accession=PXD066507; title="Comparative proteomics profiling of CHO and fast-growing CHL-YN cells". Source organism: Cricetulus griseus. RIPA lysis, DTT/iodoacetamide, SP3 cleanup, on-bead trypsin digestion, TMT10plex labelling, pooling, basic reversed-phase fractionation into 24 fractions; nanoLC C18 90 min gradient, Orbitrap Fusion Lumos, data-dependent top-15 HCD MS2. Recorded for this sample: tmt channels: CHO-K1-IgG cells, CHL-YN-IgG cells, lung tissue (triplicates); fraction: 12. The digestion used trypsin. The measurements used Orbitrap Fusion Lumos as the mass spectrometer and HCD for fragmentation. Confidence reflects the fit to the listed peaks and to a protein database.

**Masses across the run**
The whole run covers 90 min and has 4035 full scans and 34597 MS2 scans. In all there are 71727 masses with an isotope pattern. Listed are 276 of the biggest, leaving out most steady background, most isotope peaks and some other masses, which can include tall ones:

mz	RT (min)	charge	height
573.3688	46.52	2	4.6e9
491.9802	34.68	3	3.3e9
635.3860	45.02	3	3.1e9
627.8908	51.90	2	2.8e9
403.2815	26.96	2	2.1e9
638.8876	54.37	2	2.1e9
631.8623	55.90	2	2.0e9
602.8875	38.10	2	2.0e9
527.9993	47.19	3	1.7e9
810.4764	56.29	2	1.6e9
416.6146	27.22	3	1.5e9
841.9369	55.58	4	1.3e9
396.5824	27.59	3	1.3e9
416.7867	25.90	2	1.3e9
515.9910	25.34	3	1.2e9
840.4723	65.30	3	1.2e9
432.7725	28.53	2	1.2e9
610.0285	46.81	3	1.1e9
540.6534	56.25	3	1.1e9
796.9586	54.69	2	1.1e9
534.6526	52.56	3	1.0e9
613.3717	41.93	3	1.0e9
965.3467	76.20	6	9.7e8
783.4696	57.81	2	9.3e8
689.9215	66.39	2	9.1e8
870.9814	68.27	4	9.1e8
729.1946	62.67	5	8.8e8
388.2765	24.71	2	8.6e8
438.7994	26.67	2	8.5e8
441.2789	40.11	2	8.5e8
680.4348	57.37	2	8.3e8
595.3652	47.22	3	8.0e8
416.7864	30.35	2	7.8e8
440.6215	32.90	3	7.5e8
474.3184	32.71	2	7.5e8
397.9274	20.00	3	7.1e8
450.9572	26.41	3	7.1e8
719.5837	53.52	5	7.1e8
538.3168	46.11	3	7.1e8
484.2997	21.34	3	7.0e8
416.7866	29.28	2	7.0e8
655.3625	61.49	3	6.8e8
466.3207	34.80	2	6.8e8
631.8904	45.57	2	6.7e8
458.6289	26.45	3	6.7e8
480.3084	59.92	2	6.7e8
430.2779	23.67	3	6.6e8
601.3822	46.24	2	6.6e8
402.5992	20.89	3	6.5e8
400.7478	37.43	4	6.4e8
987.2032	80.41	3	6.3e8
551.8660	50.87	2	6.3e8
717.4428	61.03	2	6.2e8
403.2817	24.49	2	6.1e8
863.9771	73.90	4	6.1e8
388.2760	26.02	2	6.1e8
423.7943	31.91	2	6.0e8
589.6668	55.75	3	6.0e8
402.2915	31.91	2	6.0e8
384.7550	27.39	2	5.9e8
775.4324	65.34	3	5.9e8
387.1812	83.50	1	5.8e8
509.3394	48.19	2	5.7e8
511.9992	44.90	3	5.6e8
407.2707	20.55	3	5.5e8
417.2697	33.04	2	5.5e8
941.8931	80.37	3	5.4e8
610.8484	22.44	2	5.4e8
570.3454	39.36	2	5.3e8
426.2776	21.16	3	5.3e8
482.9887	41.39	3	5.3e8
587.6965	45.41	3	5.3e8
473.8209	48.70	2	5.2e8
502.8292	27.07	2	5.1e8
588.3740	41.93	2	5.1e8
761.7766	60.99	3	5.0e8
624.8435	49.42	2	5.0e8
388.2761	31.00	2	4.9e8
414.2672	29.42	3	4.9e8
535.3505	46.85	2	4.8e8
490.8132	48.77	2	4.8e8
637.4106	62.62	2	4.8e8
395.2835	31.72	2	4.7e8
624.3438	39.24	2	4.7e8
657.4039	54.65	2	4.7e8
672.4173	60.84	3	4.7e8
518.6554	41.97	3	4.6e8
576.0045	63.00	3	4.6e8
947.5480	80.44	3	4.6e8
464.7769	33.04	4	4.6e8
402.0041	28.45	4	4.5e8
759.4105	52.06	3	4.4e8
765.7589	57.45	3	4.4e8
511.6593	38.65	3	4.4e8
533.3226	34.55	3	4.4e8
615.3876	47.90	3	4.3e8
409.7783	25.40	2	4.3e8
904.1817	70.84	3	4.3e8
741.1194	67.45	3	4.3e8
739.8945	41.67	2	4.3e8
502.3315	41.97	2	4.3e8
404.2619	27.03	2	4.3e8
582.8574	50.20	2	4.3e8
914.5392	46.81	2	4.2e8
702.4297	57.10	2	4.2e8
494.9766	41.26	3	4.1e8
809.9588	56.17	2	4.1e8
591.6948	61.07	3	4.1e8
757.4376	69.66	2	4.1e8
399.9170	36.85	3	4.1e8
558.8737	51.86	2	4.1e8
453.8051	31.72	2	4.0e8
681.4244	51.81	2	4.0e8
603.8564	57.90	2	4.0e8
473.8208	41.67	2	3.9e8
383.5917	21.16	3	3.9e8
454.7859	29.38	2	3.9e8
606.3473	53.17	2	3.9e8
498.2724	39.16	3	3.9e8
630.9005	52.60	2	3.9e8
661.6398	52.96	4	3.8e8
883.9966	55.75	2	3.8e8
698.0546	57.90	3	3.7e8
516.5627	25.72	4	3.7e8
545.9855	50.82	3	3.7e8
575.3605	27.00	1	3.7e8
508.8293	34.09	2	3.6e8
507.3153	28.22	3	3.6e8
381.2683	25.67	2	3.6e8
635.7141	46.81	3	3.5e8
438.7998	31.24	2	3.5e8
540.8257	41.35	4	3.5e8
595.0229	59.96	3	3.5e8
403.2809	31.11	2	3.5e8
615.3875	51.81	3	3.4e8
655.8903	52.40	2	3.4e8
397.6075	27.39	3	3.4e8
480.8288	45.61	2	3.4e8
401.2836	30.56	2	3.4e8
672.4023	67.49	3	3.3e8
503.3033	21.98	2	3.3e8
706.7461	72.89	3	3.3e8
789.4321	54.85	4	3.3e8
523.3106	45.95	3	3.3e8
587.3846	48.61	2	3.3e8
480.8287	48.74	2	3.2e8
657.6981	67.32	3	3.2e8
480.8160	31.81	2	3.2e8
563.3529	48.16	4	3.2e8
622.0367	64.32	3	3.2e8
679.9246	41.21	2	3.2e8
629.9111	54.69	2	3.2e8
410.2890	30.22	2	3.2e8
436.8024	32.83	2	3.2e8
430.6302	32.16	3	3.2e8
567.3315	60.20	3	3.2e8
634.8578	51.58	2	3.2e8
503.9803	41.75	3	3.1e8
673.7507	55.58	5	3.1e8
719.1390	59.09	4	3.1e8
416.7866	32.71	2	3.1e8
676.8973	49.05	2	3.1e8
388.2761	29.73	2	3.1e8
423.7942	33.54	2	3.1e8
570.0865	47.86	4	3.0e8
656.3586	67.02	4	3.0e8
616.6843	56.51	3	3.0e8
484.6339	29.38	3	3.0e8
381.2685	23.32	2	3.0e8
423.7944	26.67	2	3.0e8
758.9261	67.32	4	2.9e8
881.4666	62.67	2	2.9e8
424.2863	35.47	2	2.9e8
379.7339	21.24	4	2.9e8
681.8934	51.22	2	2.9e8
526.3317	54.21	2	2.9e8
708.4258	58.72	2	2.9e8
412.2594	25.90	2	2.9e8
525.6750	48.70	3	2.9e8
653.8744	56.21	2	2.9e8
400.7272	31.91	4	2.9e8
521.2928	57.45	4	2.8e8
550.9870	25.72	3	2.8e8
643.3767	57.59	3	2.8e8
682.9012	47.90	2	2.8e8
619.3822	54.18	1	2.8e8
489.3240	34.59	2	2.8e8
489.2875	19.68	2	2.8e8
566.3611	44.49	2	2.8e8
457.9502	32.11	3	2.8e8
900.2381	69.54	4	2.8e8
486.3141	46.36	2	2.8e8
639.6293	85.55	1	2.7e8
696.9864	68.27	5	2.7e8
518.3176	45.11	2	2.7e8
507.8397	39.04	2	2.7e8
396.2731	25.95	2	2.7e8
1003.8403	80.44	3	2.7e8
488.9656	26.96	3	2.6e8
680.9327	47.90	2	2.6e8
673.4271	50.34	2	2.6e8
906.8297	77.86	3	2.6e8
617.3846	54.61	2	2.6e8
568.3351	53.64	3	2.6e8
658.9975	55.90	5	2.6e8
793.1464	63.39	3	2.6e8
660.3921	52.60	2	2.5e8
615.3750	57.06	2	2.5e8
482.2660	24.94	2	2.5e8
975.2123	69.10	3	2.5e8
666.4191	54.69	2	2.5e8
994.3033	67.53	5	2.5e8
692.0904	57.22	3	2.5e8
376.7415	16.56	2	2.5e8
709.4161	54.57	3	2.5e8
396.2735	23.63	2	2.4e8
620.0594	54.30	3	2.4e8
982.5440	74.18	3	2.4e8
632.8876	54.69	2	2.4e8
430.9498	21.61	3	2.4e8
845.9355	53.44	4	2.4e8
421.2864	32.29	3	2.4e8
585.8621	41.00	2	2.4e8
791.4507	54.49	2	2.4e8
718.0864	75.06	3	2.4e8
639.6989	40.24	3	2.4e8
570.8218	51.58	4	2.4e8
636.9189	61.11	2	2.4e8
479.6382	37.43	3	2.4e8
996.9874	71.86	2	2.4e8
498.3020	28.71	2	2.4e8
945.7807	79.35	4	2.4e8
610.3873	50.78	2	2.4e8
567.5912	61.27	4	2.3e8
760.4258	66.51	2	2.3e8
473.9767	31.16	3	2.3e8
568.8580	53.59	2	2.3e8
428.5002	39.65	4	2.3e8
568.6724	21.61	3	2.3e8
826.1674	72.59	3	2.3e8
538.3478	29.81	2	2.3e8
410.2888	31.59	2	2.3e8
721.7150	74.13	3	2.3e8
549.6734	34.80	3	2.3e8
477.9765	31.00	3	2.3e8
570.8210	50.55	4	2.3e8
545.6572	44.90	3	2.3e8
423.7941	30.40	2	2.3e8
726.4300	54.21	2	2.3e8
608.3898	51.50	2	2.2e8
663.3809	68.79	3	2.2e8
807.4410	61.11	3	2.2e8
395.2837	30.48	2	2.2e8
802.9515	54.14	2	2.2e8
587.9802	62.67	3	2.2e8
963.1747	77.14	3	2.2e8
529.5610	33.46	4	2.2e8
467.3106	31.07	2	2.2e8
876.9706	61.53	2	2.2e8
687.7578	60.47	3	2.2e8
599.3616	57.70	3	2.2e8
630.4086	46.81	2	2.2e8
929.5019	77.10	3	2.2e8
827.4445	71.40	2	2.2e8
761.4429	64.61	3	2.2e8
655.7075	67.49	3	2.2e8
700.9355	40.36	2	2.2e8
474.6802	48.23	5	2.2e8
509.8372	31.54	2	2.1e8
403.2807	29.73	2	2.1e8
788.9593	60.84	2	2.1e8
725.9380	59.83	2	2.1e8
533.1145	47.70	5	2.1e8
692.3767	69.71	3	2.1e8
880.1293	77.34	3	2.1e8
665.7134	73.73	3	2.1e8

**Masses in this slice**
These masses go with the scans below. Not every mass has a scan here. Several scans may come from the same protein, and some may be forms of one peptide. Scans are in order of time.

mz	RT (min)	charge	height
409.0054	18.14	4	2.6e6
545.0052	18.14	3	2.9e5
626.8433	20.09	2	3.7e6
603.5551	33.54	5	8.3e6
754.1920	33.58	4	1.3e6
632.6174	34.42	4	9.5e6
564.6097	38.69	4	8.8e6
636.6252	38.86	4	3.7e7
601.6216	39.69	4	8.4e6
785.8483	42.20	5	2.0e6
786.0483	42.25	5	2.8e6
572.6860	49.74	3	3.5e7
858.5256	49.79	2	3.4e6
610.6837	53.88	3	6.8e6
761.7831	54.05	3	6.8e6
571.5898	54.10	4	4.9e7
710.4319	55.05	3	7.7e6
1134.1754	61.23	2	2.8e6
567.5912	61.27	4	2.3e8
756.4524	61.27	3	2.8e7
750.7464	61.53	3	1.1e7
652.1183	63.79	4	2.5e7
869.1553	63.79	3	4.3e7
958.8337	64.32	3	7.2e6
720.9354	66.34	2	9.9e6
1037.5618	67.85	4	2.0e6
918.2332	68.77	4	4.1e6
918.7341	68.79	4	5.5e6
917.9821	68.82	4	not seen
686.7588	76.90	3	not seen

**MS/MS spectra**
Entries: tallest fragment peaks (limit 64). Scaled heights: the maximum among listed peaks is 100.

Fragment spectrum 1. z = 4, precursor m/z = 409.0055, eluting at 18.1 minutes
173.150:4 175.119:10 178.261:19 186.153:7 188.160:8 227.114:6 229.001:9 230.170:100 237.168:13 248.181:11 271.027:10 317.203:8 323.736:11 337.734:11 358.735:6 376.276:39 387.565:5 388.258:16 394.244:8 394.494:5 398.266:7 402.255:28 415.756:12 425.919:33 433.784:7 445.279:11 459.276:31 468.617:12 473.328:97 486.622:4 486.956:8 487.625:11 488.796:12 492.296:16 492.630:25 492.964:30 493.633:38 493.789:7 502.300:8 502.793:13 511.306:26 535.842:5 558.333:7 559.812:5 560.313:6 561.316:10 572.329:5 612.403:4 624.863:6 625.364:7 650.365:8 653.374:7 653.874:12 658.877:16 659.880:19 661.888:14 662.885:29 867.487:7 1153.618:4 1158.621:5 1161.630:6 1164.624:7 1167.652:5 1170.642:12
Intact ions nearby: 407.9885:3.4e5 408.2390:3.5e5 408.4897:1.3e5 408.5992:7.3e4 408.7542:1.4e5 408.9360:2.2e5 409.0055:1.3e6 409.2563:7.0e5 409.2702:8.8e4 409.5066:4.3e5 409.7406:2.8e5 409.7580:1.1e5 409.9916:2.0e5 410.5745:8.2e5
Leading candidate: (tmt)-SK(tmt)ENSRPK(tmt) (99%)
Source protein: RNA polymerase II-associated protein 3 (Rpap3, A0A061IKA8)
Labelled peaks:
whole tag	230.170
y2	473.328
y1	376.276
b4²⁺	459.276
b3²⁺	402.255
b5²⁺	502.793
y2²⁺	237.168
y5²⁺	415.756
b2²⁺	337.734
b1	317.203
b5-H2O²⁺	493.789
y4²⁺	358.735
b6³⁺	387.565
b6-NH3²⁺	572.329
y3-NH3	612.403

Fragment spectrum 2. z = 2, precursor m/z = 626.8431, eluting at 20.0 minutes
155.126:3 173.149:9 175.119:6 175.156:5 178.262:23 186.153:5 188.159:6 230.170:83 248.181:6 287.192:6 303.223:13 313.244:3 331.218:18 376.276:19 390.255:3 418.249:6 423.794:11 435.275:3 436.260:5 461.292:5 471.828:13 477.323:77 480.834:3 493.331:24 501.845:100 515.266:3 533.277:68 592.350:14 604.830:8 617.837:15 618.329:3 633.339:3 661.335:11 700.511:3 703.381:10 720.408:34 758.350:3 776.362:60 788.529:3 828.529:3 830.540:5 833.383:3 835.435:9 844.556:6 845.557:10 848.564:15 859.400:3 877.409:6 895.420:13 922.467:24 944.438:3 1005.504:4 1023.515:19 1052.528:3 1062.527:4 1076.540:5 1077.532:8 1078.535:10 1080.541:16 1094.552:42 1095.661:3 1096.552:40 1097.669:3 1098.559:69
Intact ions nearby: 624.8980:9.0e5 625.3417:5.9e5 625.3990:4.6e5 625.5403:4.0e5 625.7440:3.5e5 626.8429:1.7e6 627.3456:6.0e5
Leading candidate: (tmt)-TSDQDTK(tmt) (99%)
Source protein: La-related protein 4B isoform X1 (Larp4b, A0A9J7FI18)
Labelled peaks:
whole tag	230.170
y2	477.323
b3	533.277
b5	776.362
y4	720.408
y6	922.467
y1	376.276
b1	331.218
precursor-H2O²⁺	617.837
y3	592.350
a1	303.223
b4	661.335
y4-NH3	703.381
y5	835.435
b6	877.409
b2	418.249
a4	633.339
precursor-NH3²⁺	618.329
b3-H2O	515.266
b6-H2O	859.400
b5-H2O	758.350
a2	390.255

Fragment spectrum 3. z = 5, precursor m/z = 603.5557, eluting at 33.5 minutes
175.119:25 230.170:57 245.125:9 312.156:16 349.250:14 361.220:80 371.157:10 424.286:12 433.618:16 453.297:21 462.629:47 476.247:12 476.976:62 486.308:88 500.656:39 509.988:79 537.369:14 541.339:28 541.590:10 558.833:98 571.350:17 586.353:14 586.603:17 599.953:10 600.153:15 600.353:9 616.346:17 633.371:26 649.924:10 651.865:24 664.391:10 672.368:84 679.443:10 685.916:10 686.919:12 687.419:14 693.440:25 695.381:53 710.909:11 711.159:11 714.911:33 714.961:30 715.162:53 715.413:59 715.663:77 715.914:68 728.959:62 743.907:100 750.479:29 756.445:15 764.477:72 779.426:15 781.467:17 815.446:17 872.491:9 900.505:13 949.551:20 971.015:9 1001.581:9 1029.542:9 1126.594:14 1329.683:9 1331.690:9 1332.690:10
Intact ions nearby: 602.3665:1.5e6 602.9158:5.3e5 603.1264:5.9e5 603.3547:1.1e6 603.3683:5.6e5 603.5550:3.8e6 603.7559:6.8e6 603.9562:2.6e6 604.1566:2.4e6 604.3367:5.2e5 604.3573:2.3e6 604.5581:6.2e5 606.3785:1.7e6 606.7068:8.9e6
Leading candidate: (tmt)-EK(tmt)K(tmt)PQSAAPSADSK(tmt)PVDVSR (99%)
Source protein: a variant or close relative of Aminoacyl tRNA synthase complex-interacting multifunctional protein 1 (AIMP1, O54873)
Labelled peaks:
y12²⁺	743.907
y8²⁺	558.833
b7³⁺	486.308
y6	672.368
y3	361.220
b8³⁺	509.988
b8²⁺	764.477
b7²⁺	728.959
whole tag	230.170
y11²⁺	695.381
b6³⁺	462.629
b12³⁺	633.371
b6²⁺	693.440
y1	175.119
y10²⁺	651.865
b12²⁺	949.551
y9²⁺	616.346
b14³⁺	781.467
b10³⁺	571.350
internal PSADSK(tmt)	815.446
b5³⁺	433.618
internal PVD	312.156
precursor-NH3⁵⁺	600.153
y13²⁺	779.426
b3²⁺	537.369
y4	476.247
internal PSAD	371.157
b5²⁺	649.924
precursor-H2O⁵⁺	599.953
precursor-NH3⁵⁺+i	600.353
y17²⁺	971.015
y2-NH3	245.125

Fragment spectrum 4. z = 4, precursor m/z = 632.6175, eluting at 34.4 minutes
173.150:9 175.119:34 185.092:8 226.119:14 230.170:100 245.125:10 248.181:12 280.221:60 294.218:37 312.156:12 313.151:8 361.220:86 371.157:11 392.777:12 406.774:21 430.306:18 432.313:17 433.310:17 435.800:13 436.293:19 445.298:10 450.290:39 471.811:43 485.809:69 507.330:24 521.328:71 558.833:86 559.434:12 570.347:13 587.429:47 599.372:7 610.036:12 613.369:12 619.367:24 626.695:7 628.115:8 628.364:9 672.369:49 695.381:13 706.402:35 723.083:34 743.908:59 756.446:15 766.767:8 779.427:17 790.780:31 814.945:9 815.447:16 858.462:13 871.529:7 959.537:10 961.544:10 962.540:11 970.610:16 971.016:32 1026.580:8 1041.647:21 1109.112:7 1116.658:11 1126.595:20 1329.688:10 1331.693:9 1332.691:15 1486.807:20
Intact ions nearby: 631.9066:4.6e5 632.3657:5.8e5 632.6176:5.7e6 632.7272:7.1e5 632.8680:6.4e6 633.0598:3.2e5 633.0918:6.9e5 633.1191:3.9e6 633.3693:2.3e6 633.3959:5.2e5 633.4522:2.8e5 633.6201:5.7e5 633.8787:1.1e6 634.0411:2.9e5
Compared with scan 3, the neutral mass is about 486.30 Da lighter. The peaks in common include scan 3's y1, y3, y6, y8²⁺, y11²⁺, y12²⁺, y13²⁺ and y17²⁺. Moved by the same mass, divided by the ion's charge: scan 3's b3²⁺ to 294.218 (b1²⁺ here), b5²⁺ to 406.774 (b3²⁺ here), b6²⁺ to 450.290 (b4²⁺ here), b7²⁺ to 485.809 (b5²⁺ here), b8²⁺ to 521.328 (b6²⁺ here).
Leading candidate: (tmt)-K(tmt)PQSAAPSADSK(tmt)PVDVSR (99%)
Source protein: a variant or close relative of Aminoacyl tRNA synthase complex-interacting multifunctional protein 1 (AIMP1, O54873)
Labelled peaks:
whole tag	230.170
y3	361.220
y8²⁺	558.833
b6²⁺	521.328
b5²⁺	485.809
y12²⁺	743.908
y6	672.369
b1	587.429
b4²⁺	450.290
b1²⁺	294.218
b10²⁺	706.402
y1	175.119
b15³⁺	723.083
y17²⁺	971.016
b12³⁺	619.367
b6	1041.647
b3²⁺	406.774
y12	1486.807
y13²⁺	779.427
internal PSADSK(tmt)	815.447
b5	970.610
internal PQ	226.119
y11²⁺	695.381
y15²⁺	858.462
internal PVD	312.156
b8²⁺	613.369
a1	559.434
internal PSAD	371.157
y8	1116.658
y2-NH3	245.125
internal SK(tmt)	445.298
precursor-NH3⁴⁺	628.364
y14²⁺	814.945
internal PQS	313.151
internal PS	185.092
precursor-H2O⁴⁺	628.115

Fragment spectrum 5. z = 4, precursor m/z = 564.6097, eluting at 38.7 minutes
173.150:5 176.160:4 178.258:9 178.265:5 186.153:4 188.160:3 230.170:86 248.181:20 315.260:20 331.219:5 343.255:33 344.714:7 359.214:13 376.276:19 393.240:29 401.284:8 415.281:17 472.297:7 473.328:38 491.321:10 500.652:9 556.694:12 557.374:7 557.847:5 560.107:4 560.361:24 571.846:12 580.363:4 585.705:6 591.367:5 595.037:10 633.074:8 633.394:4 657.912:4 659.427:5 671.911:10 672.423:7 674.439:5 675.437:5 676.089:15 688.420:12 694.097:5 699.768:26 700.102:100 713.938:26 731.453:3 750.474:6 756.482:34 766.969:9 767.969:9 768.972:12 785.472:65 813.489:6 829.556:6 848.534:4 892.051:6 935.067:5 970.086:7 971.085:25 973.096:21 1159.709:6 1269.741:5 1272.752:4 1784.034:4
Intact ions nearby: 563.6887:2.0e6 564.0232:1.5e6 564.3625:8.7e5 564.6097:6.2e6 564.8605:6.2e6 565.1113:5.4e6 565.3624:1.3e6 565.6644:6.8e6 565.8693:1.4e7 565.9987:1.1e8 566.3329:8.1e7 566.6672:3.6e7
Leading candidate: (tmt)-EIK(tmt)PSEK(tmt)PVSPK(tmt) (99%)
Source protein: Rho guanine nucleotide exchange factor (Arhgef7, A0A8C2QC35)
Labelled peaks:
whole tag	230.170
y2	473.328
y5	756.482
y9²⁺	713.938
y3	560.361
y1	376.276
b3²⁺	415.281
b1	359.214
b6²⁺	571.846
b10³⁺	595.037
b7³⁺	500.652
y11³⁺	633.074
y6²⁺	557.374
b2	472.297
b7²⁺	750.474
b3	829.556
b10²⁺	892.051
y4	659.427
a1	331.219
b9²⁺	848.534
precursor-H2O⁴⁺	560.107

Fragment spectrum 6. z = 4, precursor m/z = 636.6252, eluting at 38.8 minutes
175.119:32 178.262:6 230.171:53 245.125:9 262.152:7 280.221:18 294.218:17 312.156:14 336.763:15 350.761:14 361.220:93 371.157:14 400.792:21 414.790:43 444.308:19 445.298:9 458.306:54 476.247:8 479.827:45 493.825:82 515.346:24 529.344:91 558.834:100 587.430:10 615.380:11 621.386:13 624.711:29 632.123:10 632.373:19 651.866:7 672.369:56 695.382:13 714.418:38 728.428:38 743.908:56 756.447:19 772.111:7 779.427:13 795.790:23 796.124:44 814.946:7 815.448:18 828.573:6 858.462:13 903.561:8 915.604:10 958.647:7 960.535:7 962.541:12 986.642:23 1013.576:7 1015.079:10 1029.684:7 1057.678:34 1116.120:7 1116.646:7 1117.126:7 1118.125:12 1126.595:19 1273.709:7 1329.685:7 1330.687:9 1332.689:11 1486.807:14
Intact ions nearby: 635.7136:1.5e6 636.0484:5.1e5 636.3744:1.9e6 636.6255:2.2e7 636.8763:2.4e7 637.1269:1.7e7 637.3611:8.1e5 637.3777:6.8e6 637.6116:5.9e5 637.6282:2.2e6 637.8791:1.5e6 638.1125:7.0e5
Leading candidate: (tmt)-K(tmt)LQSAAPSADSK(tmt)PVDVSR (99%)
Source protein: Aminoacyl tRNA synthase complex-interacting multifunctional protein 1 (AIMP1, O54873)
Labelled peaks:
y8²⁺	558.834
y3	361.220
b6²⁺	529.344
b5²⁺	493.825
y12²⁺	743.908
y6	672.369
b4²⁺	458.306
whole tag	230.171
b3²⁺	414.790
b15³⁺	728.428
b10²⁺	714.418
b6	1057.678
y1	175.119
b12³⁺	624.711
b5	986.642
precursor-NH3⁴⁺	632.373
internal PSADSK(tmt)	815.448
b1²⁺	294.218
y12	1486.807
internal PSAD	371.157
b2²⁺	350.761
internal PVD	312.156
y11²⁺	695.382
y13²⁺	779.427
y15²⁺	858.462
b8²⁺	621.386
precursor-H2O⁴⁺	632.123
b1	587.430
b4	915.604
y2-NH3	245.125
internal SK(tmt)	445.298
y4	476.247
y14²⁺	814.946
a6	1029.684
a5	958.647
y10²⁺	651.866
y2	262.152
b3	828.573

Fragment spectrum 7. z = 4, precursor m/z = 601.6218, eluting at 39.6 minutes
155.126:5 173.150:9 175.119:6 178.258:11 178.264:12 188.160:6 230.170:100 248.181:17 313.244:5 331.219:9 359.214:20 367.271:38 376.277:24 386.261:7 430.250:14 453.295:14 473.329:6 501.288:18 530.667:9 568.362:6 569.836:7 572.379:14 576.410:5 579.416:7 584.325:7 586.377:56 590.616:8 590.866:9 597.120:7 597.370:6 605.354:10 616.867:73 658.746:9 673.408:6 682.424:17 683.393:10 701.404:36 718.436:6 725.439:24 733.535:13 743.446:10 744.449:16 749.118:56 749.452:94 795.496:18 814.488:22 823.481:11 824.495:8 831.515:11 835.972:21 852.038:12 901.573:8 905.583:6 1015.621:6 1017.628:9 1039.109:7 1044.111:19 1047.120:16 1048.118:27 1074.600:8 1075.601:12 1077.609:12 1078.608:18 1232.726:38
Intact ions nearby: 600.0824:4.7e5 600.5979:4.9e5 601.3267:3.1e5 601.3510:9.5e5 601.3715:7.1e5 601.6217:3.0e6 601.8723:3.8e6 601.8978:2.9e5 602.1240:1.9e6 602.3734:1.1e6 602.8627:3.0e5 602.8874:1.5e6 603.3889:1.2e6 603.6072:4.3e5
Leading candidate: (tmt)-EAATVIK(tmt)PTEGDK(tmt)K(tmt) (99%)
Source protein: RNA polymerase II-associated protein 3 (Rpap3, A0A061IKA8)
Labelled peaks:
whole tag	230.170
y7²⁺	616.867
b7²⁺	586.377
y2²⁺	367.271
y7	1232.726
b5	701.404
y1	376.277
b6	814.488
b12²⁺	835.972
b1	359.214
y8²⁺	795.496
b3	501.288
y13³⁺	682.424
b2	430.250
y4²⁺	453.295
y2	733.535
y9²⁺	852.038
b5-H2O	683.393
a1	331.219
y12³⁺	658.746
y8³⁺	530.667
y10²⁺	901.573
precursor-H2O⁴⁺	597.120
b4-H2O	584.325
y4	905.583
a5	673.408
y9³⁺	568.362
precursor-NH3⁴⁺	597.370

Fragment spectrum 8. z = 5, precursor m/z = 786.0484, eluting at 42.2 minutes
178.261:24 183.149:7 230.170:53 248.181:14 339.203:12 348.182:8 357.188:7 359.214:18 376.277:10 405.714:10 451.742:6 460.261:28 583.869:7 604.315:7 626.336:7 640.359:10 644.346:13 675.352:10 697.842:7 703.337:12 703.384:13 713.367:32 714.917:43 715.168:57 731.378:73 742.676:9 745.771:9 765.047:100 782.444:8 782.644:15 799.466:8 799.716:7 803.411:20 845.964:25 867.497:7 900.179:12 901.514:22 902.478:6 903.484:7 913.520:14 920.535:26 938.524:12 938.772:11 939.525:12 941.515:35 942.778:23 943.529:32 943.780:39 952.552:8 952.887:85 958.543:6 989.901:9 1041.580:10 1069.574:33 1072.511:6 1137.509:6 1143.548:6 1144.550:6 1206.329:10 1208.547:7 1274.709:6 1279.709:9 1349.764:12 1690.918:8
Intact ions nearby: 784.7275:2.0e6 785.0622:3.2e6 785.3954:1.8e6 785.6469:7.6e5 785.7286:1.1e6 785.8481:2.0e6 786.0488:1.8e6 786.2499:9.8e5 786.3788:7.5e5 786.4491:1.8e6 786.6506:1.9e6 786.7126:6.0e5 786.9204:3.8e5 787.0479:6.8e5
Leading candidate: (tmt)-ETPSSPLQPPK(tmt)EQK(tmt)PNTVAC(cam)GK(tmt)EEK(tmt) selected as M+1 (90%)
Source protein: La-related protein 4B isoform X1 (Larp4b, A0A9J7FI18)
Labelled peaks:
y17³⁺	952.887
b5	731.378
whole tag	230.170
b7	941.515
b8	1069.574
b5-H2O	713.367
b2	460.261
y16³⁺	920.535
y11²⁺	845.964
b1	359.214
precursor-NH3⁵⁺+i	782.644
a7	913.520
b4	644.346
a5	703.384
b13²⁺	939.525
internal PLQ	339.203
y7²⁺	640.359
a8	1041.580
y1	376.277
b14³⁺	745.771
y7	1279.709
precursor-NH3⁵⁺	782.444
y11	1690.918
b4-H2O	626.336

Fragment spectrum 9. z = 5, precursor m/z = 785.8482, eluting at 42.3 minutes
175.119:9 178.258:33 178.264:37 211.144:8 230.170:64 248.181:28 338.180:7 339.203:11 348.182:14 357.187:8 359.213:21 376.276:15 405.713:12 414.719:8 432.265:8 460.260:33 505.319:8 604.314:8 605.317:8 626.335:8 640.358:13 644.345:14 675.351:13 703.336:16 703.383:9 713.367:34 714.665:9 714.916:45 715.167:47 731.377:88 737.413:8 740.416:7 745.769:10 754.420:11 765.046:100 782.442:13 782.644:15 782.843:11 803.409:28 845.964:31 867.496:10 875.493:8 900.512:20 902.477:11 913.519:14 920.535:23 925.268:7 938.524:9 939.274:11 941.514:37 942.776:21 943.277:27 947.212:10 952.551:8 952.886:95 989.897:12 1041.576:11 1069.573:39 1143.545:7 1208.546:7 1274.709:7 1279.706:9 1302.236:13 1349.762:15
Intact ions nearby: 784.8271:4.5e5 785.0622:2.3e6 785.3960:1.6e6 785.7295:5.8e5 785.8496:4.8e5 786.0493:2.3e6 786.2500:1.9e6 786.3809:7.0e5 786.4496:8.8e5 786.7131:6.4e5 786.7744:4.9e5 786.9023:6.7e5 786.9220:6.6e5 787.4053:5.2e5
Leading candidate: (tmt)-ETPSSPLQPPK(tmt)EQK(tmt)PNTVAC(cam)GK(tmt)EEK(tmt) (99%)
Source protein: La-related protein 4B isoform X1 (Larp4b, A0A9J7FI18)
Labelled peaks:
y17³⁺	952.886
b5	731.377
whole tag	230.170
b8	1069.573
b7	941.514
b5-H2O	713.367
b2	460.260
y11²⁺	845.964
y16³⁺	920.535
b1	359.213
precursor-NH3⁵⁺+i	782.644
y1	376.276
b4	644.345
a7	913.519
y7²⁺	640.358
precursor-NH3⁵⁺	782.442
internal PLQ	339.203
precursor-NH3⁵⁺+2i	782.843
a8	1041.576
b14³⁺	745.769
a5	703.383
y7	1279.706
b4-H2O	626.335
b12²⁺	875.493
a2	432.265
y2	505.319
y9²⁺	740.416

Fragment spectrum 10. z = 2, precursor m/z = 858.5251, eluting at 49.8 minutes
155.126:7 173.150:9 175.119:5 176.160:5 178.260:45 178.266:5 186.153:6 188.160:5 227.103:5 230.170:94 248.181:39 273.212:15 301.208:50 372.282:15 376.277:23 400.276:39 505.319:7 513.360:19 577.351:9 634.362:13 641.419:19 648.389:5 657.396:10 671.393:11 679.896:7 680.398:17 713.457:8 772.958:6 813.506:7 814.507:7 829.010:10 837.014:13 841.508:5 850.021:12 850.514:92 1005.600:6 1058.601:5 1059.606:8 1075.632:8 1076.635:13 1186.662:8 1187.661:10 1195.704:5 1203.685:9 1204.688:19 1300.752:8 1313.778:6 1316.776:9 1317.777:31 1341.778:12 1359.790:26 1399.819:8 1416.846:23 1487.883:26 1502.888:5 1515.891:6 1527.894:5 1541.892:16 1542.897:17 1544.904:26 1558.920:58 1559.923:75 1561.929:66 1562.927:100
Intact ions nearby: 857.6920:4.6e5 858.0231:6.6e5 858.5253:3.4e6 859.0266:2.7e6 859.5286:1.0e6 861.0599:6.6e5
Leading candidate: (tmt)-AVLQATLREEK(tmt) (99%)
Source protein: Aminoacyl tRNA synthase complex-interacting multifunctional protein 1 (AIMP1, O54873)
Labelled peaks:
whole tag	230.170
b1	301.208
b2	400.276
y1	376.277
b3	513.360
b4	641.419
a1	273.212
a2	372.282
y3	634.362
y8-NH3+i	1187.661
y8	1203.685
y9	1316.776
y7	1075.632
y8-NH3	1186.662
y2	505.319
b6	813.506
y7-NH3	1058.601

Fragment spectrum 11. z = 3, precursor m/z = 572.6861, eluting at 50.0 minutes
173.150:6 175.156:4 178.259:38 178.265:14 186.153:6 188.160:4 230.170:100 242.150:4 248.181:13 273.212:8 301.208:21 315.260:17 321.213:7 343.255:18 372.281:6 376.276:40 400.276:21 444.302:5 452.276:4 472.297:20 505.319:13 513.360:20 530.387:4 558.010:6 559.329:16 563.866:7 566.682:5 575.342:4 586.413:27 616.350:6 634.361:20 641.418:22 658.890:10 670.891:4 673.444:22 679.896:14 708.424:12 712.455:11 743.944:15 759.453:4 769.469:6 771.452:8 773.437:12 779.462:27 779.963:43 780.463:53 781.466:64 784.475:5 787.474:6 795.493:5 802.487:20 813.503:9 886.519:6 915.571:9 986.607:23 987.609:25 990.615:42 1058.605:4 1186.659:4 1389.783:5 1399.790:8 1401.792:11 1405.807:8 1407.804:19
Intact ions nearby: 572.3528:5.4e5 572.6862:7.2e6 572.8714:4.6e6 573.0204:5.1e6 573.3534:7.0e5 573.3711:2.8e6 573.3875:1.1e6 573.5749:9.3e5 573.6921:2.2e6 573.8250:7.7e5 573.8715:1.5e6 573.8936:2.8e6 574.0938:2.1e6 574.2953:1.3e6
Same neutral mass as scan 10, in a different charge state and at about the same time. Recurring here: that scan's b1, b2, b3, b4, b6, y1, y2 and y3.
Leading candidate: (tmt)-AVLQATLREEK(tmt) (99%)
Source protein: Aminoacyl tRNA synthase complex-interacting multifunctional protein 1 (AIMP1, O54873)
Labelled peaks:
whole tag	230.170
y1	376.276
b4	641.418
b1	301.208
b2	400.276
y3	634.361
b3	513.360
y2	505.319
y4-NH3	773.437
y10²⁺	708.424
b5	712.455
y9²⁺	658.890
b6	813.503
a1	273.212
a2	372.281
y3-H2O	616.350
y5-NH3	886.519
b6-H2O	795.493
precursor-H2O³⁺	566.682
y8-NH3	1186.659
b10²⁺	670.891
y7-NH3	1058.605
y5²⁺	452.276

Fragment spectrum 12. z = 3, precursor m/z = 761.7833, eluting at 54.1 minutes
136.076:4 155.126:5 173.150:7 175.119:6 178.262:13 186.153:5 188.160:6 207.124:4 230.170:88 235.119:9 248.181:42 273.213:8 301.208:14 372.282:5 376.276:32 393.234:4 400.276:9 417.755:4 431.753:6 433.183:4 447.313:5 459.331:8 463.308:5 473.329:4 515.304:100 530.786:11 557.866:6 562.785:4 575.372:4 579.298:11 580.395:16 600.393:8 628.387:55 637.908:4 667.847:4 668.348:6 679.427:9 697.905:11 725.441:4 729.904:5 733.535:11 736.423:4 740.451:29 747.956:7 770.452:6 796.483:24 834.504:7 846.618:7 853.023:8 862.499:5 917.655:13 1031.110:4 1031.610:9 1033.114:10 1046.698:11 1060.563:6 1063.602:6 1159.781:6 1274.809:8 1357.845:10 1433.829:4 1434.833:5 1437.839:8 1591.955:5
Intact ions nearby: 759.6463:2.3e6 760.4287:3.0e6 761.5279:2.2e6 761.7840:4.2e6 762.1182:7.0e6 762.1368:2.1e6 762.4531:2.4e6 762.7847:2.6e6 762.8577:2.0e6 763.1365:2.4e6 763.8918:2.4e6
Leading candidate: (tmt)-AVDIPHM(ox)DIEALK(tmt)K(tmt) (99%)
Source protein: Ribosomal protein (Rpl10a, A0A8C2MZX3)
Labelled peaks:
b3	515.304
whole tag	230.170
b4	628.387
y1	376.276
precursor-CH4SO³⁺	740.451
y6²⁺	580.395
b1	301.208
y4	917.655
y5	1046.698
y2	733.535
y8-CH4SO	1357.845
b2	400.276
internal PH	235.119
y4²⁺	459.331
y7	1274.809
a1	273.213
a4	600.393
a6	834.504
y3	846.618
y6	1159.781
b6²⁺	431.753
b8-CH4SO	1060.563
y10-CH4SO	1591.955
b6	862.499
a2	372.282
internal PH-CO	207.124
b5	725.441
b8²⁺	562.785
y7²⁺	637.908

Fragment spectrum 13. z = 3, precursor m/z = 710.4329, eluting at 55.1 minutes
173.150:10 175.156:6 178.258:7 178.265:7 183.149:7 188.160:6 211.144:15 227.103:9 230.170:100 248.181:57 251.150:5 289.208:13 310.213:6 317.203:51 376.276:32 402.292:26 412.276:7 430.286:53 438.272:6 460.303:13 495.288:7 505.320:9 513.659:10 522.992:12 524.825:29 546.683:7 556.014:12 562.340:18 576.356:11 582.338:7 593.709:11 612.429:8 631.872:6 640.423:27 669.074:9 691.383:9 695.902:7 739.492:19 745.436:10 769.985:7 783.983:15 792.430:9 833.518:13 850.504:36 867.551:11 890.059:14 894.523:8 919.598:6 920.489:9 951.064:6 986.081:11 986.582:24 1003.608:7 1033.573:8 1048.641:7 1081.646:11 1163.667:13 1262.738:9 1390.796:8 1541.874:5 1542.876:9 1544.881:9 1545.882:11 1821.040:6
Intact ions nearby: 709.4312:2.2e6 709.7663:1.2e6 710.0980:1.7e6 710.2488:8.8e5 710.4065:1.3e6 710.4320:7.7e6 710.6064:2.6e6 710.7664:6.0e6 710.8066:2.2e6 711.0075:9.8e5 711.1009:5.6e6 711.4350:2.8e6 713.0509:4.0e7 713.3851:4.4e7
Leading candidate: (tmt)-SLPLVQVDEK(tmt)GEK(tmt) (99%)
Source protein: La-related protein 4B isoform X1 (Larp4b, A0A9J7FI18)
Labelled peaks:
whole tag	230.170
b2	430.286
b1	317.203
y11²⁺	850.504
y1	376.276
y5²⁺	524.825
b4	640.423
a2	402.292
b5	739.492
y3	562.340
internal LP	211.144
y4²⁺	460.303
y6	1163.667
a1	289.208
b8	1081.646
b6	867.551
y9²⁺	745.436
y7	1262.738
y2	505.320
y8	1390.796
a4	612.429
internal LP-CO	183.149
y5	1048.641
b2-H2O	412.276
y6²⁺	582.338
y8²⁺	695.902
y7²⁺	631.872
internal PLVQ	438.272
internal PLV	310.213
y4	919.598

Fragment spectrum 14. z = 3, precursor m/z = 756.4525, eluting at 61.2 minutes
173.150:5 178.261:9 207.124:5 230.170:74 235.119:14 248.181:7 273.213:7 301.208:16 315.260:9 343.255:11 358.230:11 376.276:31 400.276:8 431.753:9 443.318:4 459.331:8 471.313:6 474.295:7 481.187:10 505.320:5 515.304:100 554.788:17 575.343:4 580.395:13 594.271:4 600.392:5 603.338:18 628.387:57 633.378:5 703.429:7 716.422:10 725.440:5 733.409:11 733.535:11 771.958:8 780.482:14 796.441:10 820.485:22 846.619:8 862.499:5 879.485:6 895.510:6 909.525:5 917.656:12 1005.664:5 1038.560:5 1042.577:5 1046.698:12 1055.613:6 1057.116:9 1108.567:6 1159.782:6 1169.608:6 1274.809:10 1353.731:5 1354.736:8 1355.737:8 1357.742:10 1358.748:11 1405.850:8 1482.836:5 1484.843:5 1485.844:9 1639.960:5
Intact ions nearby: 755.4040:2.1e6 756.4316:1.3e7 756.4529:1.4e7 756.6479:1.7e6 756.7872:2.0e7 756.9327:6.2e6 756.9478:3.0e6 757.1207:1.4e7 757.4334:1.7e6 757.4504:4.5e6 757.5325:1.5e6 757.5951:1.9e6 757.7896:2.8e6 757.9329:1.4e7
Against scan 12, the neutral mass is about 15.99 Da lighter. Recurring here: that scan's y2, y3, y4, y4²⁺, y5, y6, y6²⁺ and y7. Moved by the same mass, divided by the ion's charge: that scan's b8²⁺ to 554.788.
Leading candidate: (tmt)-AVDIPHMDIEALK(tmt)K(tmt) (99%)
Source protein: Ribosomal protein (Rpl10a, A0A8C2MZX3)
Labelled peaks:
b3	515.304
whole tag	230.170
b4	628.387
y1	376.276
y10²⁺	820.485
b8²⁺	554.788
b1	301.208
internal PH	235.119
y6²⁺	580.395
y4	917.656
y5	1046.698
y2	733.535
y7	1274.809
internal PHMD	481.187
b6²⁺	431.753
y4²⁺	459.331
b2	400.276
y3	846.619
y9²⁺	771.958
y8	1405.850
y8²⁺	703.429
a1	273.213
y6	1159.782
b8	1108.567
b5	725.440
a4	600.392
y10	1639.960
b6	862.499
internal PH-CO	207.124
internal PHMDI	594.271

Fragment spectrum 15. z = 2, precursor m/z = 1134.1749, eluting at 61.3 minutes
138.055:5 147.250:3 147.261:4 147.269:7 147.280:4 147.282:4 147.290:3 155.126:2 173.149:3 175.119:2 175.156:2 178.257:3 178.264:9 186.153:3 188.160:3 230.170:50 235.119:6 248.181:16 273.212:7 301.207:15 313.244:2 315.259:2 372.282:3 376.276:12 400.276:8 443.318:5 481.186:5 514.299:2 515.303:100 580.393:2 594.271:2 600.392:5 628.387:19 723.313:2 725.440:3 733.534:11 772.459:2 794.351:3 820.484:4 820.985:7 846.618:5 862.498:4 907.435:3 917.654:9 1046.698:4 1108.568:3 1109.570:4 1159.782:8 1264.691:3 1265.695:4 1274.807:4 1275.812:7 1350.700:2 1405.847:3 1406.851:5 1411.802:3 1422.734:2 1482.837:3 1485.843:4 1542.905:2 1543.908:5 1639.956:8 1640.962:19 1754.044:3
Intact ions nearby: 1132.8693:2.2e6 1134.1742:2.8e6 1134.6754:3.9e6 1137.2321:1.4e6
Same neutral mass as scan 14, in a different charge state and at about the same time. The peaks in common include that scan's y3, y4, y5, y6, y7, y8, y10 and y10²⁺.
Leading candidate: (tmt)-AVDIPHMDIEALK(tmt)K(tmt) (99%)
Source protein: Ribosomal protein (Rpl10a, A0A8C2MZX3)
Labelled peaks:
b3	515.303
whole tag	230.170
b4	628.387
b1	301.207
y1	376.276
y2	733.534
y4	917.654
y6	1159.782
y10	1639.956
b2	400.276
y10²⁺+i	820.985
a1	273.212
internal PH	235.119
y8+i	1406.851
a4	600.392
y3	846.618
internal PHMD	481.186
y5	1046.698
b6	862.498
y7	1274.807
y10²⁺	820.484
b8+i	1109.570
a2	372.282
y8	1405.847
b8	1108.568
b5	725.440
y9	1542.905
b10	1350.700
internal PHMDI	594.271
internal PHMDIE	723.313

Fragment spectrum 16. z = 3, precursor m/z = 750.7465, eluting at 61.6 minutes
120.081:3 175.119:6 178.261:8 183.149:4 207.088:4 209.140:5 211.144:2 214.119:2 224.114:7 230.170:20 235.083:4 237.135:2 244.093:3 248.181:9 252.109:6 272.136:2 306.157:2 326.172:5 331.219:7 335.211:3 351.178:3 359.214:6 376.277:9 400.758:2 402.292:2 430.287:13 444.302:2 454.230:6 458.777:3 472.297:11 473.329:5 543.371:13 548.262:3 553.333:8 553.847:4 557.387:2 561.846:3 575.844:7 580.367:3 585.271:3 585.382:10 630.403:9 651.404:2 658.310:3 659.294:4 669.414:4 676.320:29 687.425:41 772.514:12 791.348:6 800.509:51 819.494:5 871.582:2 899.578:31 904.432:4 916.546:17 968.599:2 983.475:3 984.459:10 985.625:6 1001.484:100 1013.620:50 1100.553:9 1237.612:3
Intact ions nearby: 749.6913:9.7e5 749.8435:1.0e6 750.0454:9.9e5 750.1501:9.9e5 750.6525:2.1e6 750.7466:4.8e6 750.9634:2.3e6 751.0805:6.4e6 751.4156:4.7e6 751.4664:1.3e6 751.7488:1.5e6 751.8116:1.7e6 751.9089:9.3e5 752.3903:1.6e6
Leading candidate: (tmt)-TVISGLVNHVPLDQMQNR (99%)
Source protein: Aminoacyl tRNA synthase complex-interacting multifunctional protein 1 (AIMP1, O54873)
Labelled peaks:
y8	1001.484
b6	800.509
b8	1013.620
b5	687.425
b7	899.578
y5	676.320
whole tag	230.170
b2	430.287
b3	543.371
a6	772.514
y8-NH3	984.459
y9	1100.553
b4	630.403
b1	331.219
b9²⁺	575.844
internal NH-CO	224.114
y6	791.348
internal PLDQ	454.230
y1	175.119
internal NH	252.109
a8	985.625
internal HV-CO	209.140
internal PLD	326.172
b5-H2O	669.414
internal PL-CO	183.149
y5-NH3	659.294
y7	904.432
internal PLDQM	585.271
internal VNH	351.178
y4	548.262
y8-H2O	983.475
y10	1237.612
internal DQ	244.093
internal HV	237.135
a7	871.582
internal PL	211.144
y2-NH3	272.136
internal VN	214.119
a2	402.292

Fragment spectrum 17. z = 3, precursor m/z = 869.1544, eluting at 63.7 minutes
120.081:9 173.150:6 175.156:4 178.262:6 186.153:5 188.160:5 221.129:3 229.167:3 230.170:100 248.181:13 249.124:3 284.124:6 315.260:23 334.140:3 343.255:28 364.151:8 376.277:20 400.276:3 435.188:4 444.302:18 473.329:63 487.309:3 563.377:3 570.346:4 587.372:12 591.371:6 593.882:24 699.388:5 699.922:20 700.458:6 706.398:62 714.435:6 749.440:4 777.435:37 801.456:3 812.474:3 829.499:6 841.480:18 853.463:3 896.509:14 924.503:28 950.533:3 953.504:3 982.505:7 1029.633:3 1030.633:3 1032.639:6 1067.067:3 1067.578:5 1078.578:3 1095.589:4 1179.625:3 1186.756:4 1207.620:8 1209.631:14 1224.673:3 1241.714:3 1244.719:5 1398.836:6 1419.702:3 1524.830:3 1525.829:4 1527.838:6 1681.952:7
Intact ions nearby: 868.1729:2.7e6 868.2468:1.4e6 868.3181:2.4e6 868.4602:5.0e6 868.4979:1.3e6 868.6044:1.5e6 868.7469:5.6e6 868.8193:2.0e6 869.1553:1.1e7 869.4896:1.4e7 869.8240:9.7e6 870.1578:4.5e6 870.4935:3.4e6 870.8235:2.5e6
Leading candidate: (tmt)-ITFDAFPGEPDK(tmt)ELNPK(tmt) (99%)
Source protein: Aminoacyl tRNA synthase complex-interacting multifunctional protein 1 (AIMP1, O54873)
Labelled peaks:
whole tag	230.170
y2	473.329
b4	706.398
b5	777.435
b1	343.255
b6	924.503
y6²⁺	593.882
a1	315.260
y8²⁺	699.922
y1	376.277
y11²⁺	841.480
b2	444.302
a6	896.509
y3	587.372
imm. F	120.081
b9	1207.620
internal TFD	364.151
y11	1681.952
y8	1398.836
internal K(tmt)ELN	714.435
b3	591.371
internal PGE	284.124
y4	700.458
y5	829.499
b15²⁺+i	1067.578
internal EPDK(tmt)	699.388
internal TFDA	435.188
y6	1186.756
a5	749.440
y3-NH3	570.346
y13²⁺	950.533
b13²⁺	953.504
b11	1419.702
internal TF-CO	221.129
b8	1078.578
a9	1179.625
y5-NH3	812.474
b15²⁺	1067.067
a3	563.377
internal PGEPDK(tmt)	853.463
internal FDA	334.140
internal K(tmt)E	487.309
internal TF	249.124

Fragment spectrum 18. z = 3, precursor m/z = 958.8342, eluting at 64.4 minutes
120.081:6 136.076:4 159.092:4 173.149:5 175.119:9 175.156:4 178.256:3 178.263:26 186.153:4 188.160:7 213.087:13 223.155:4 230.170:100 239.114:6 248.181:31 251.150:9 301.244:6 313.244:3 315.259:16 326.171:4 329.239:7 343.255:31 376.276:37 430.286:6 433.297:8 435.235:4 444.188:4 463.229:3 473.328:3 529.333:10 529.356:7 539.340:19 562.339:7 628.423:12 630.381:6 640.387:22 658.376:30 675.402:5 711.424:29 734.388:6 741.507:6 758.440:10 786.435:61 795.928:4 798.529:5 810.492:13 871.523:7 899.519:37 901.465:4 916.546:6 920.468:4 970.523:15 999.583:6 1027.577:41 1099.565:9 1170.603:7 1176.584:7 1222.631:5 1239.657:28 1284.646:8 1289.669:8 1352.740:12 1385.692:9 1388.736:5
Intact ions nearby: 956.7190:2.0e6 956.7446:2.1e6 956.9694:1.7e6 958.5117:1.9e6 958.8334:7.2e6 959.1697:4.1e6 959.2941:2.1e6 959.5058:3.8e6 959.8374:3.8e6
Leading candidate: (tmt)-IWEQIQPDLHTNAEC(cam)VATYK(tmt) (99%)
Source protein: Aminoacyl tRNA synthase complex-interacting multifunctional protein 1 (AIMP1, O54873)
Labelled peaks:
whole tag	230.170
b4	786.435
b6	1027.577
y1	376.276
b5	899.519
b1	343.255
b3	658.376
y4	711.424
b8	1239.657
y3	640.387
y2	539.340
a1	315.259
y6	970.523
y5	810.492
internal PD	213.087
b9	1352.740
a4	758.440
b2	529.333
internal LH	251.150
y7	1099.565
y10	1385.692
y9	1284.646
a5	871.523
y8	1170.603
a6	999.583
internal HT	239.114
a3	630.381
b8-NH3	1222.631
internal WEQ	444.188
internal PDL	326.171
imm. Y	136.076
internal LH-CO	223.155
imm. W	159.092
b11²⁺	795.928
internal PDLH	463.229

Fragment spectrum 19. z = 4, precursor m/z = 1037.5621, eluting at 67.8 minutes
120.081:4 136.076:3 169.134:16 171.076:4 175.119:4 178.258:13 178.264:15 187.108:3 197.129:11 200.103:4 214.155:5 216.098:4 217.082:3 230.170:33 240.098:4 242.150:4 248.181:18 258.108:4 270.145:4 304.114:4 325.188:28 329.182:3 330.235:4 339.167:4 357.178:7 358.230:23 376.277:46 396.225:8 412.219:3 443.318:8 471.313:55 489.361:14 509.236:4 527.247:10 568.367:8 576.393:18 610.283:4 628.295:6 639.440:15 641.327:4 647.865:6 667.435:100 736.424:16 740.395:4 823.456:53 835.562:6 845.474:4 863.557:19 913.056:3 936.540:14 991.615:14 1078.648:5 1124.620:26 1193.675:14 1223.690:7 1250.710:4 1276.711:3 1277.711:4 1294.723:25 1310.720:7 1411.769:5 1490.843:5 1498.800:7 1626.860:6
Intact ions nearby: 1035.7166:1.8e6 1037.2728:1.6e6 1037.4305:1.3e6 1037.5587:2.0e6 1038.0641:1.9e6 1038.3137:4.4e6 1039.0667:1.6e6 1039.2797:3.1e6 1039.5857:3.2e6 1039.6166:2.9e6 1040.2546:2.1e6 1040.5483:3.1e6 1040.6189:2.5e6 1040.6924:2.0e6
Leading candidate: (tmt)-QIPVPVQSDTPVQASSAVSTSVIQSTSVSTISC(cam)SIK(tmt) (99%)
Source protein: Aminoacyl tRNA synthase complex-interacting multifunctional protein 1 (AIMP1, O54873)
Labelled peaks:
b4	667.435
b2	471.313
y5	823.456
y1	376.277
whole tag	230.170
internal PVQ	325.188
y8	1124.620
b10	1294.723
b1	358.230
b6	863.557
y3	576.393
y4	736.424
internal PV-CO	169.134
a4	639.440
y2	489.361
b7	991.615
y6	936.540
b9	1193.675
internal PV	197.129
internal PVQSD	527.247
internal PVQA	396.225
b3	568.367
a2	443.318
y10	1310.720
y9	1223.690
y12	1498.800
internal PVQSDT	628.295
a6	835.562
y13	1626.860
y11	1411.769
b8	1078.648
b12	1490.843
internal IQ-CO	214.155
internal IQ	242.150
a1	330.235
internal QA	200.103
b10-H2O+i	1277.711
internal QS	216.098
internal SDT	304.114
b10-H2O	1276.711
internal VS	187.108
internal DT	217.082
internal IQS	329.182
internal PVQS	412.219

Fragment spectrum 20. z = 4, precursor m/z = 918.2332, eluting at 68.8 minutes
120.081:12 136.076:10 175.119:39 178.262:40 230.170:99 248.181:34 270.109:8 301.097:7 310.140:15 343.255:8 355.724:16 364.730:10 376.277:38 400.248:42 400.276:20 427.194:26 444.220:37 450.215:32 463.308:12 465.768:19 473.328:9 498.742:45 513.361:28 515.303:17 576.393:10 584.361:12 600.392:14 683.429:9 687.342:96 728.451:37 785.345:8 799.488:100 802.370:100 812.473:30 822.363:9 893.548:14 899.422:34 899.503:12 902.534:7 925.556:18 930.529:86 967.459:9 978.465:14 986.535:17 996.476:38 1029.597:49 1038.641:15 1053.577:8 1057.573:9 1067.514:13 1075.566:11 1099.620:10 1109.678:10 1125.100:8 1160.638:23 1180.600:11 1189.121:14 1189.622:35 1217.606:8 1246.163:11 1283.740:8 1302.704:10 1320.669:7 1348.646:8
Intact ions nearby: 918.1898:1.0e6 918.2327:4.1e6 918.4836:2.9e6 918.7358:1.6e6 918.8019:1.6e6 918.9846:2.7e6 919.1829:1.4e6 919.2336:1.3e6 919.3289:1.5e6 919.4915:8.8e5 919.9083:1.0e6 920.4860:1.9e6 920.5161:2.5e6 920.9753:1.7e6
Leading candidate: (tmt)-GILSQAMVMC(cam)ASSPEK(tmt)VEILAPPN(deam)GSVPGDR (98%)
Source protein: Aminoacyl tRNA synthase complex-interacting multifunctional protein 1 (AIMP1, O54873)
Labelled peaks:
y8	802.370
b6	799.488
whole tag	230.170
y7	687.342
b7	930.529
b8	1029.597
y10²⁺	498.742
y1	175.119
y10	996.476
b5	728.451
y4	444.220
b18²⁺+i	1189.622
y9	899.422
y9²⁺	450.215
internal PEK(tmt)VE	812.473
b3	513.361
y4-NH3	427.194
b9	1160.638
b2	400.276
internal PEK(tmt)VEI	925.556
internal PPN(deam)	310.140
b4	600.392
y10-H2O	978.465
b18²⁺	1189.121
y11	1067.514
internal PEK(tmt)	584.361
y12	1180.600
internal PEK(tmt)V	683.429
internal PN(deam)G	270.109
y8-NH3	785.345
b10	1320.669
a7	902.534

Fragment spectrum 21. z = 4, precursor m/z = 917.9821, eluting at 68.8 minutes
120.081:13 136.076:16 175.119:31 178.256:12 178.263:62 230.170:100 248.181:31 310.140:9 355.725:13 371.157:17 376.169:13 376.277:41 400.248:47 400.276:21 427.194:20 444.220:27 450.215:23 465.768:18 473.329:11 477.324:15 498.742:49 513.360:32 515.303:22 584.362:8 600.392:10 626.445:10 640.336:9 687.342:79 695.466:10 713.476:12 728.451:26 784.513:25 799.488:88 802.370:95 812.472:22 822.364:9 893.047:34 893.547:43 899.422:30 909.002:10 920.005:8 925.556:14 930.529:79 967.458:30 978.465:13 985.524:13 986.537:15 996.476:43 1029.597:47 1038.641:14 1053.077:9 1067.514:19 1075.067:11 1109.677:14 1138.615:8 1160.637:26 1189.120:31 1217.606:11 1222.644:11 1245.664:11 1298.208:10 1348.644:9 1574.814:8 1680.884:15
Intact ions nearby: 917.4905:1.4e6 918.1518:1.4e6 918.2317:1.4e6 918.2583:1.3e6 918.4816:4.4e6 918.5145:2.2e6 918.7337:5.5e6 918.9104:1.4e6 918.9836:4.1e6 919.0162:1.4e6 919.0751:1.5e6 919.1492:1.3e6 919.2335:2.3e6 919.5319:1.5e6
Against scan 20, this peptide measures about 1.00 Da lighter. Shared peaks include scan 20's b6, b7, b8, b9, b18²⁺, y1, y4 and y7.
Leading candidate: (tmt)-GILSQAMVMC(cam)ASSPEK(tmt)VEILAPPNGSVPGDR (90%)
Source protein: Aminoacyl tRNA synthase complex-interacting multifunctional protein 1 (AIMP1, O54873)
Labelled peaks:
whole tag	230.170
b6	799.488
b7	930.529
y7	687.342
b8	1029.597
b3	513.360
y1	175.119
b18²⁺	1189.120
y4	444.220
b5	728.451
b9	1160.637
internal PEK(tmt)VE	812.472
b2	400.276
y4-NH3	427.194
internal PEK(tmt)VEI	925.556
y10-NH3	978.465
b19²⁺	1245.664
b16²⁺	1075.067
b4	600.392
internal PEK(tmt)	584.362

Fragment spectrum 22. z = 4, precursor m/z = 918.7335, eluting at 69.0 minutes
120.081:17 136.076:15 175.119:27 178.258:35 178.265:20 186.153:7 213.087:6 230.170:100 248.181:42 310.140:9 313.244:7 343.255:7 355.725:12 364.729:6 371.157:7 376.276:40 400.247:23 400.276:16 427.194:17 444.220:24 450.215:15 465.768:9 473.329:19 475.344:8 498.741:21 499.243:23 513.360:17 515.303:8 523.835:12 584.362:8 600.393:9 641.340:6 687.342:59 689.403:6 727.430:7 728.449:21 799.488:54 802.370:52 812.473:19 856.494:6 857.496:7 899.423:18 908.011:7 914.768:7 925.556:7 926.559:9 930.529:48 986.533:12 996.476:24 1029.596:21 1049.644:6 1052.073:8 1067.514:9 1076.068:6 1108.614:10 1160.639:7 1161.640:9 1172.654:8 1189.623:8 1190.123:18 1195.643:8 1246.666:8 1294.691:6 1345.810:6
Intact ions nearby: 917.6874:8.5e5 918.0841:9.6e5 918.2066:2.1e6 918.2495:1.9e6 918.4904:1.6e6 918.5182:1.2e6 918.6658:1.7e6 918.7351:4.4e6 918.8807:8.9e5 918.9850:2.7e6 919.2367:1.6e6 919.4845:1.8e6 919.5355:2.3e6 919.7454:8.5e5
Leading candidate: (tmt)-GILSQAMVMC(cam)ASSPEK(tmt)VEILAPPN(deam)GSVPGDR selected as M+2 (90%)
Source protein: Aminoacyl tRNA synthase complex-interacting multifunctional protein 1 (AIMP1, O54873)
Labelled peaks:
whole tag	230.170
y7	687.342
b6	799.488
y8	802.370
b7	930.529
y1	175.119
y10	996.476
y4	444.220
y10²⁺+i	499.243
b5	728.449
b8	1029.596
y10²⁺	498.741
internal PEK(tmt)VE	812.473
y9	899.423
y4-NH3	427.194
b3	513.360
b2	400.276
y9²⁺	450.215
internal PEK(tmt)VEI+i	926.559
b9+i	1161.640
internal PPN(deam)	310.140
b4	600.393
y11	1067.514
internal PEK(tmt)	584.362
internal PEK(tmt)VEI	925.556
b9	1160.639
internal PN(deam)	213.087

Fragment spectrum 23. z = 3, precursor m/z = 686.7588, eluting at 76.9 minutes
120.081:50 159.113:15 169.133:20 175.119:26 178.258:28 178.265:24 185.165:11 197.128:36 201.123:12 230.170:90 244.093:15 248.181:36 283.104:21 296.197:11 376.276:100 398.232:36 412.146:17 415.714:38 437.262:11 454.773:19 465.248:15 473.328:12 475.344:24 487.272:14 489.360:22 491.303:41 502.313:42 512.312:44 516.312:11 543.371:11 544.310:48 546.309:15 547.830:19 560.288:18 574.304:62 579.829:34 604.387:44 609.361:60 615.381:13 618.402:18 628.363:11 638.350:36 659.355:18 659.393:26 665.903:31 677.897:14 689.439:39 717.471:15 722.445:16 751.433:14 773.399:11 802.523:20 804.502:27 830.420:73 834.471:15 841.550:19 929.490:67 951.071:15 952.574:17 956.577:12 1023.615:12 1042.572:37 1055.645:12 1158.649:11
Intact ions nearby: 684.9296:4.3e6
Leading candidate: (tmt)-K(tmt)LSTDVDLIVEVLR (90%)
Source protein: La-related protein 4B isoform X1 (Larp4b, A0A9J7FI18)
Labelled peaks:
whole tag	230.170
b7²⁺	609.361
b5²⁺	502.313
b8²⁺	665.903
y1	175.119
y7	841.550
b9²⁺	722.445
y5	615.381
y9	1055.645
y8	956.577
y4	516.312
Probable second peptide in the scan: (tmt)-SDQVNGVLVLSLLDK(tmt), charge 3, m/z 686.75; its peaks: y1 376.276, y2 491.303, b3 560.288, y3 604.387, b4 659.355, y4 717.471, b5 773.399, y5 804.502, b6 830.420, b7 929.490, b8 1042.572

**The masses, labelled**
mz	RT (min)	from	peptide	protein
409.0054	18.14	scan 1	(tmt)-SK(tmt)ENSRPK(tmt)	Rpap3
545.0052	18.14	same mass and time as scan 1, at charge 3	(tmt)-SK(tmt)ENSRPK(tmt)	Rpap3
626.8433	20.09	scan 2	(tmt)-TSDQDTK(tmt)	Larp4b
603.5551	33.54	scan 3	(tmt)-EK(tmt)K(tmt)PQSAAPSADSK(tmt)PVDVSR	a variant or close relative of AIMP1
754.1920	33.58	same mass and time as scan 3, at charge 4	(tmt)-EK(tmt)K(tmt)PQSAAPSADSK(tmt)PVDVSR	a variant or close relative of AIMP1
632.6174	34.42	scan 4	(tmt)-K(tmt)PQSAAPSADSK(tmt)PVDVSR	a variant or close relative of AIMP1
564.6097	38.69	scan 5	(tmt)-EIK(tmt)PSEK(tmt)PVSPK(tmt)	Arhgef7
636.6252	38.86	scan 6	(tmt)-K(tmt)LQSAAPSADSK(tmt)PVDVSR	AIMP1
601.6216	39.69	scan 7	(tmt)-EAATVIK(tmt)PTEGDK(tmt)K(tmt)	Rpap3
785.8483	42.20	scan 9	(tmt)-ETPSSPLQPPK(tmt)EQK(tmt)PNTVAC(cam)GK(tmt)EEK(tmt)	Larp4b
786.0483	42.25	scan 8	(tmt)-ETPSSPLQPPK(tmt)EQK(tmt)PNTVAC(cam)GK(tmt)EEK(tmt) selected as M+1	Larp4b
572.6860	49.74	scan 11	(tmt)-AVLQATLREEK(tmt)	AIMP1
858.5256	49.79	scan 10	(tmt)-AVLQATLREEK(tmt)	AIMP1
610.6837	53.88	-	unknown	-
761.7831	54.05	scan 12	(tmt)-AVDIPHM(ox)DIEALK(tmt)K(tmt)	Rpl10a
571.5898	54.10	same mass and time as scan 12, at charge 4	(tmt)-AVDIPHM(ox)DIEALK(tmt)K(tmt)	Rpl10a
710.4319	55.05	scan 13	(tmt)-SLPLVQVDEK(tmt)GEK(tmt)	Larp4b
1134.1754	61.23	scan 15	(tmt)-AVDIPHMDIEALK(tmt)K(tmt)	Rpl10a
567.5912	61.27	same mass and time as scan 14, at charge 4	(tmt)-AVDIPHMDIEALK(tmt)K(tmt)	Rpl10a
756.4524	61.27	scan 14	(tmt)-AVDIPHMDIEALK(tmt)K(tmt)	Rpl10a
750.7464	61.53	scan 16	(tmt)-TVISGLVNHVPLDQMQNR	AIMP1
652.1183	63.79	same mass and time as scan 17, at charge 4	(tmt)-ITFDAFPGEPDK(tmt)ELNPK(tmt)	AIMP1
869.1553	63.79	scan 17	(tmt)-ITFDAFPGEPDK(tmt)ELNPK(tmt)	AIMP1
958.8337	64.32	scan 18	(tmt)-IWEQIQPDLHTNAEC(cam)VATYK(tmt)	AIMP1
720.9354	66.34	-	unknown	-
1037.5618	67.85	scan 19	(tmt)-QIPVPVQSDTPVQASSAVSTSVIQSTSVSTISC(cam)SIK(tmt)	AIMP1
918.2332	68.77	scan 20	(tmt)-GILSQAMVMC(cam)ASSPEK(tmt)VEILAPPN(deam)GSVPGDR	AIMP1
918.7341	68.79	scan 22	(tmt)-GILSQAMVMC(cam)ASSPEK(tmt)VEILAPPN(deam)GSVPGDR selected as M+2	AIMP1
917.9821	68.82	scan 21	(tmt)-GILSQAMVMC(cam)ASSPEK(tmt)VEILAPPNGSVPGDR	AIMP1
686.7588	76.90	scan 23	(tmt)-K(tmt)LSTDVDLIVEVLR	Larp4b

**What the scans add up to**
- Scans 1 and 7: 2 peptides of RNA polymerase II-associated protein 3 (Rpap3, A0A061IKA8). These scans cover residues 250-271 of its 661 residues.
- Scans 2, 8, 9, 13 and 23: 4 peptides of La-related protein 4B isoform X1 (Larp4b, A0A9J7FI18). These scans cover residues 2-8, 224-250 and 682-706 of its 760 residues.
- Scans 3, 4, 6, 10, 11, 16, 17, 18, 19, 20, 21 and 22: 9 peptides of Aminoacyl tRNA synthase complex-interacting multifunctional protein 1 (AIMP1, O54873) or of its close relatives.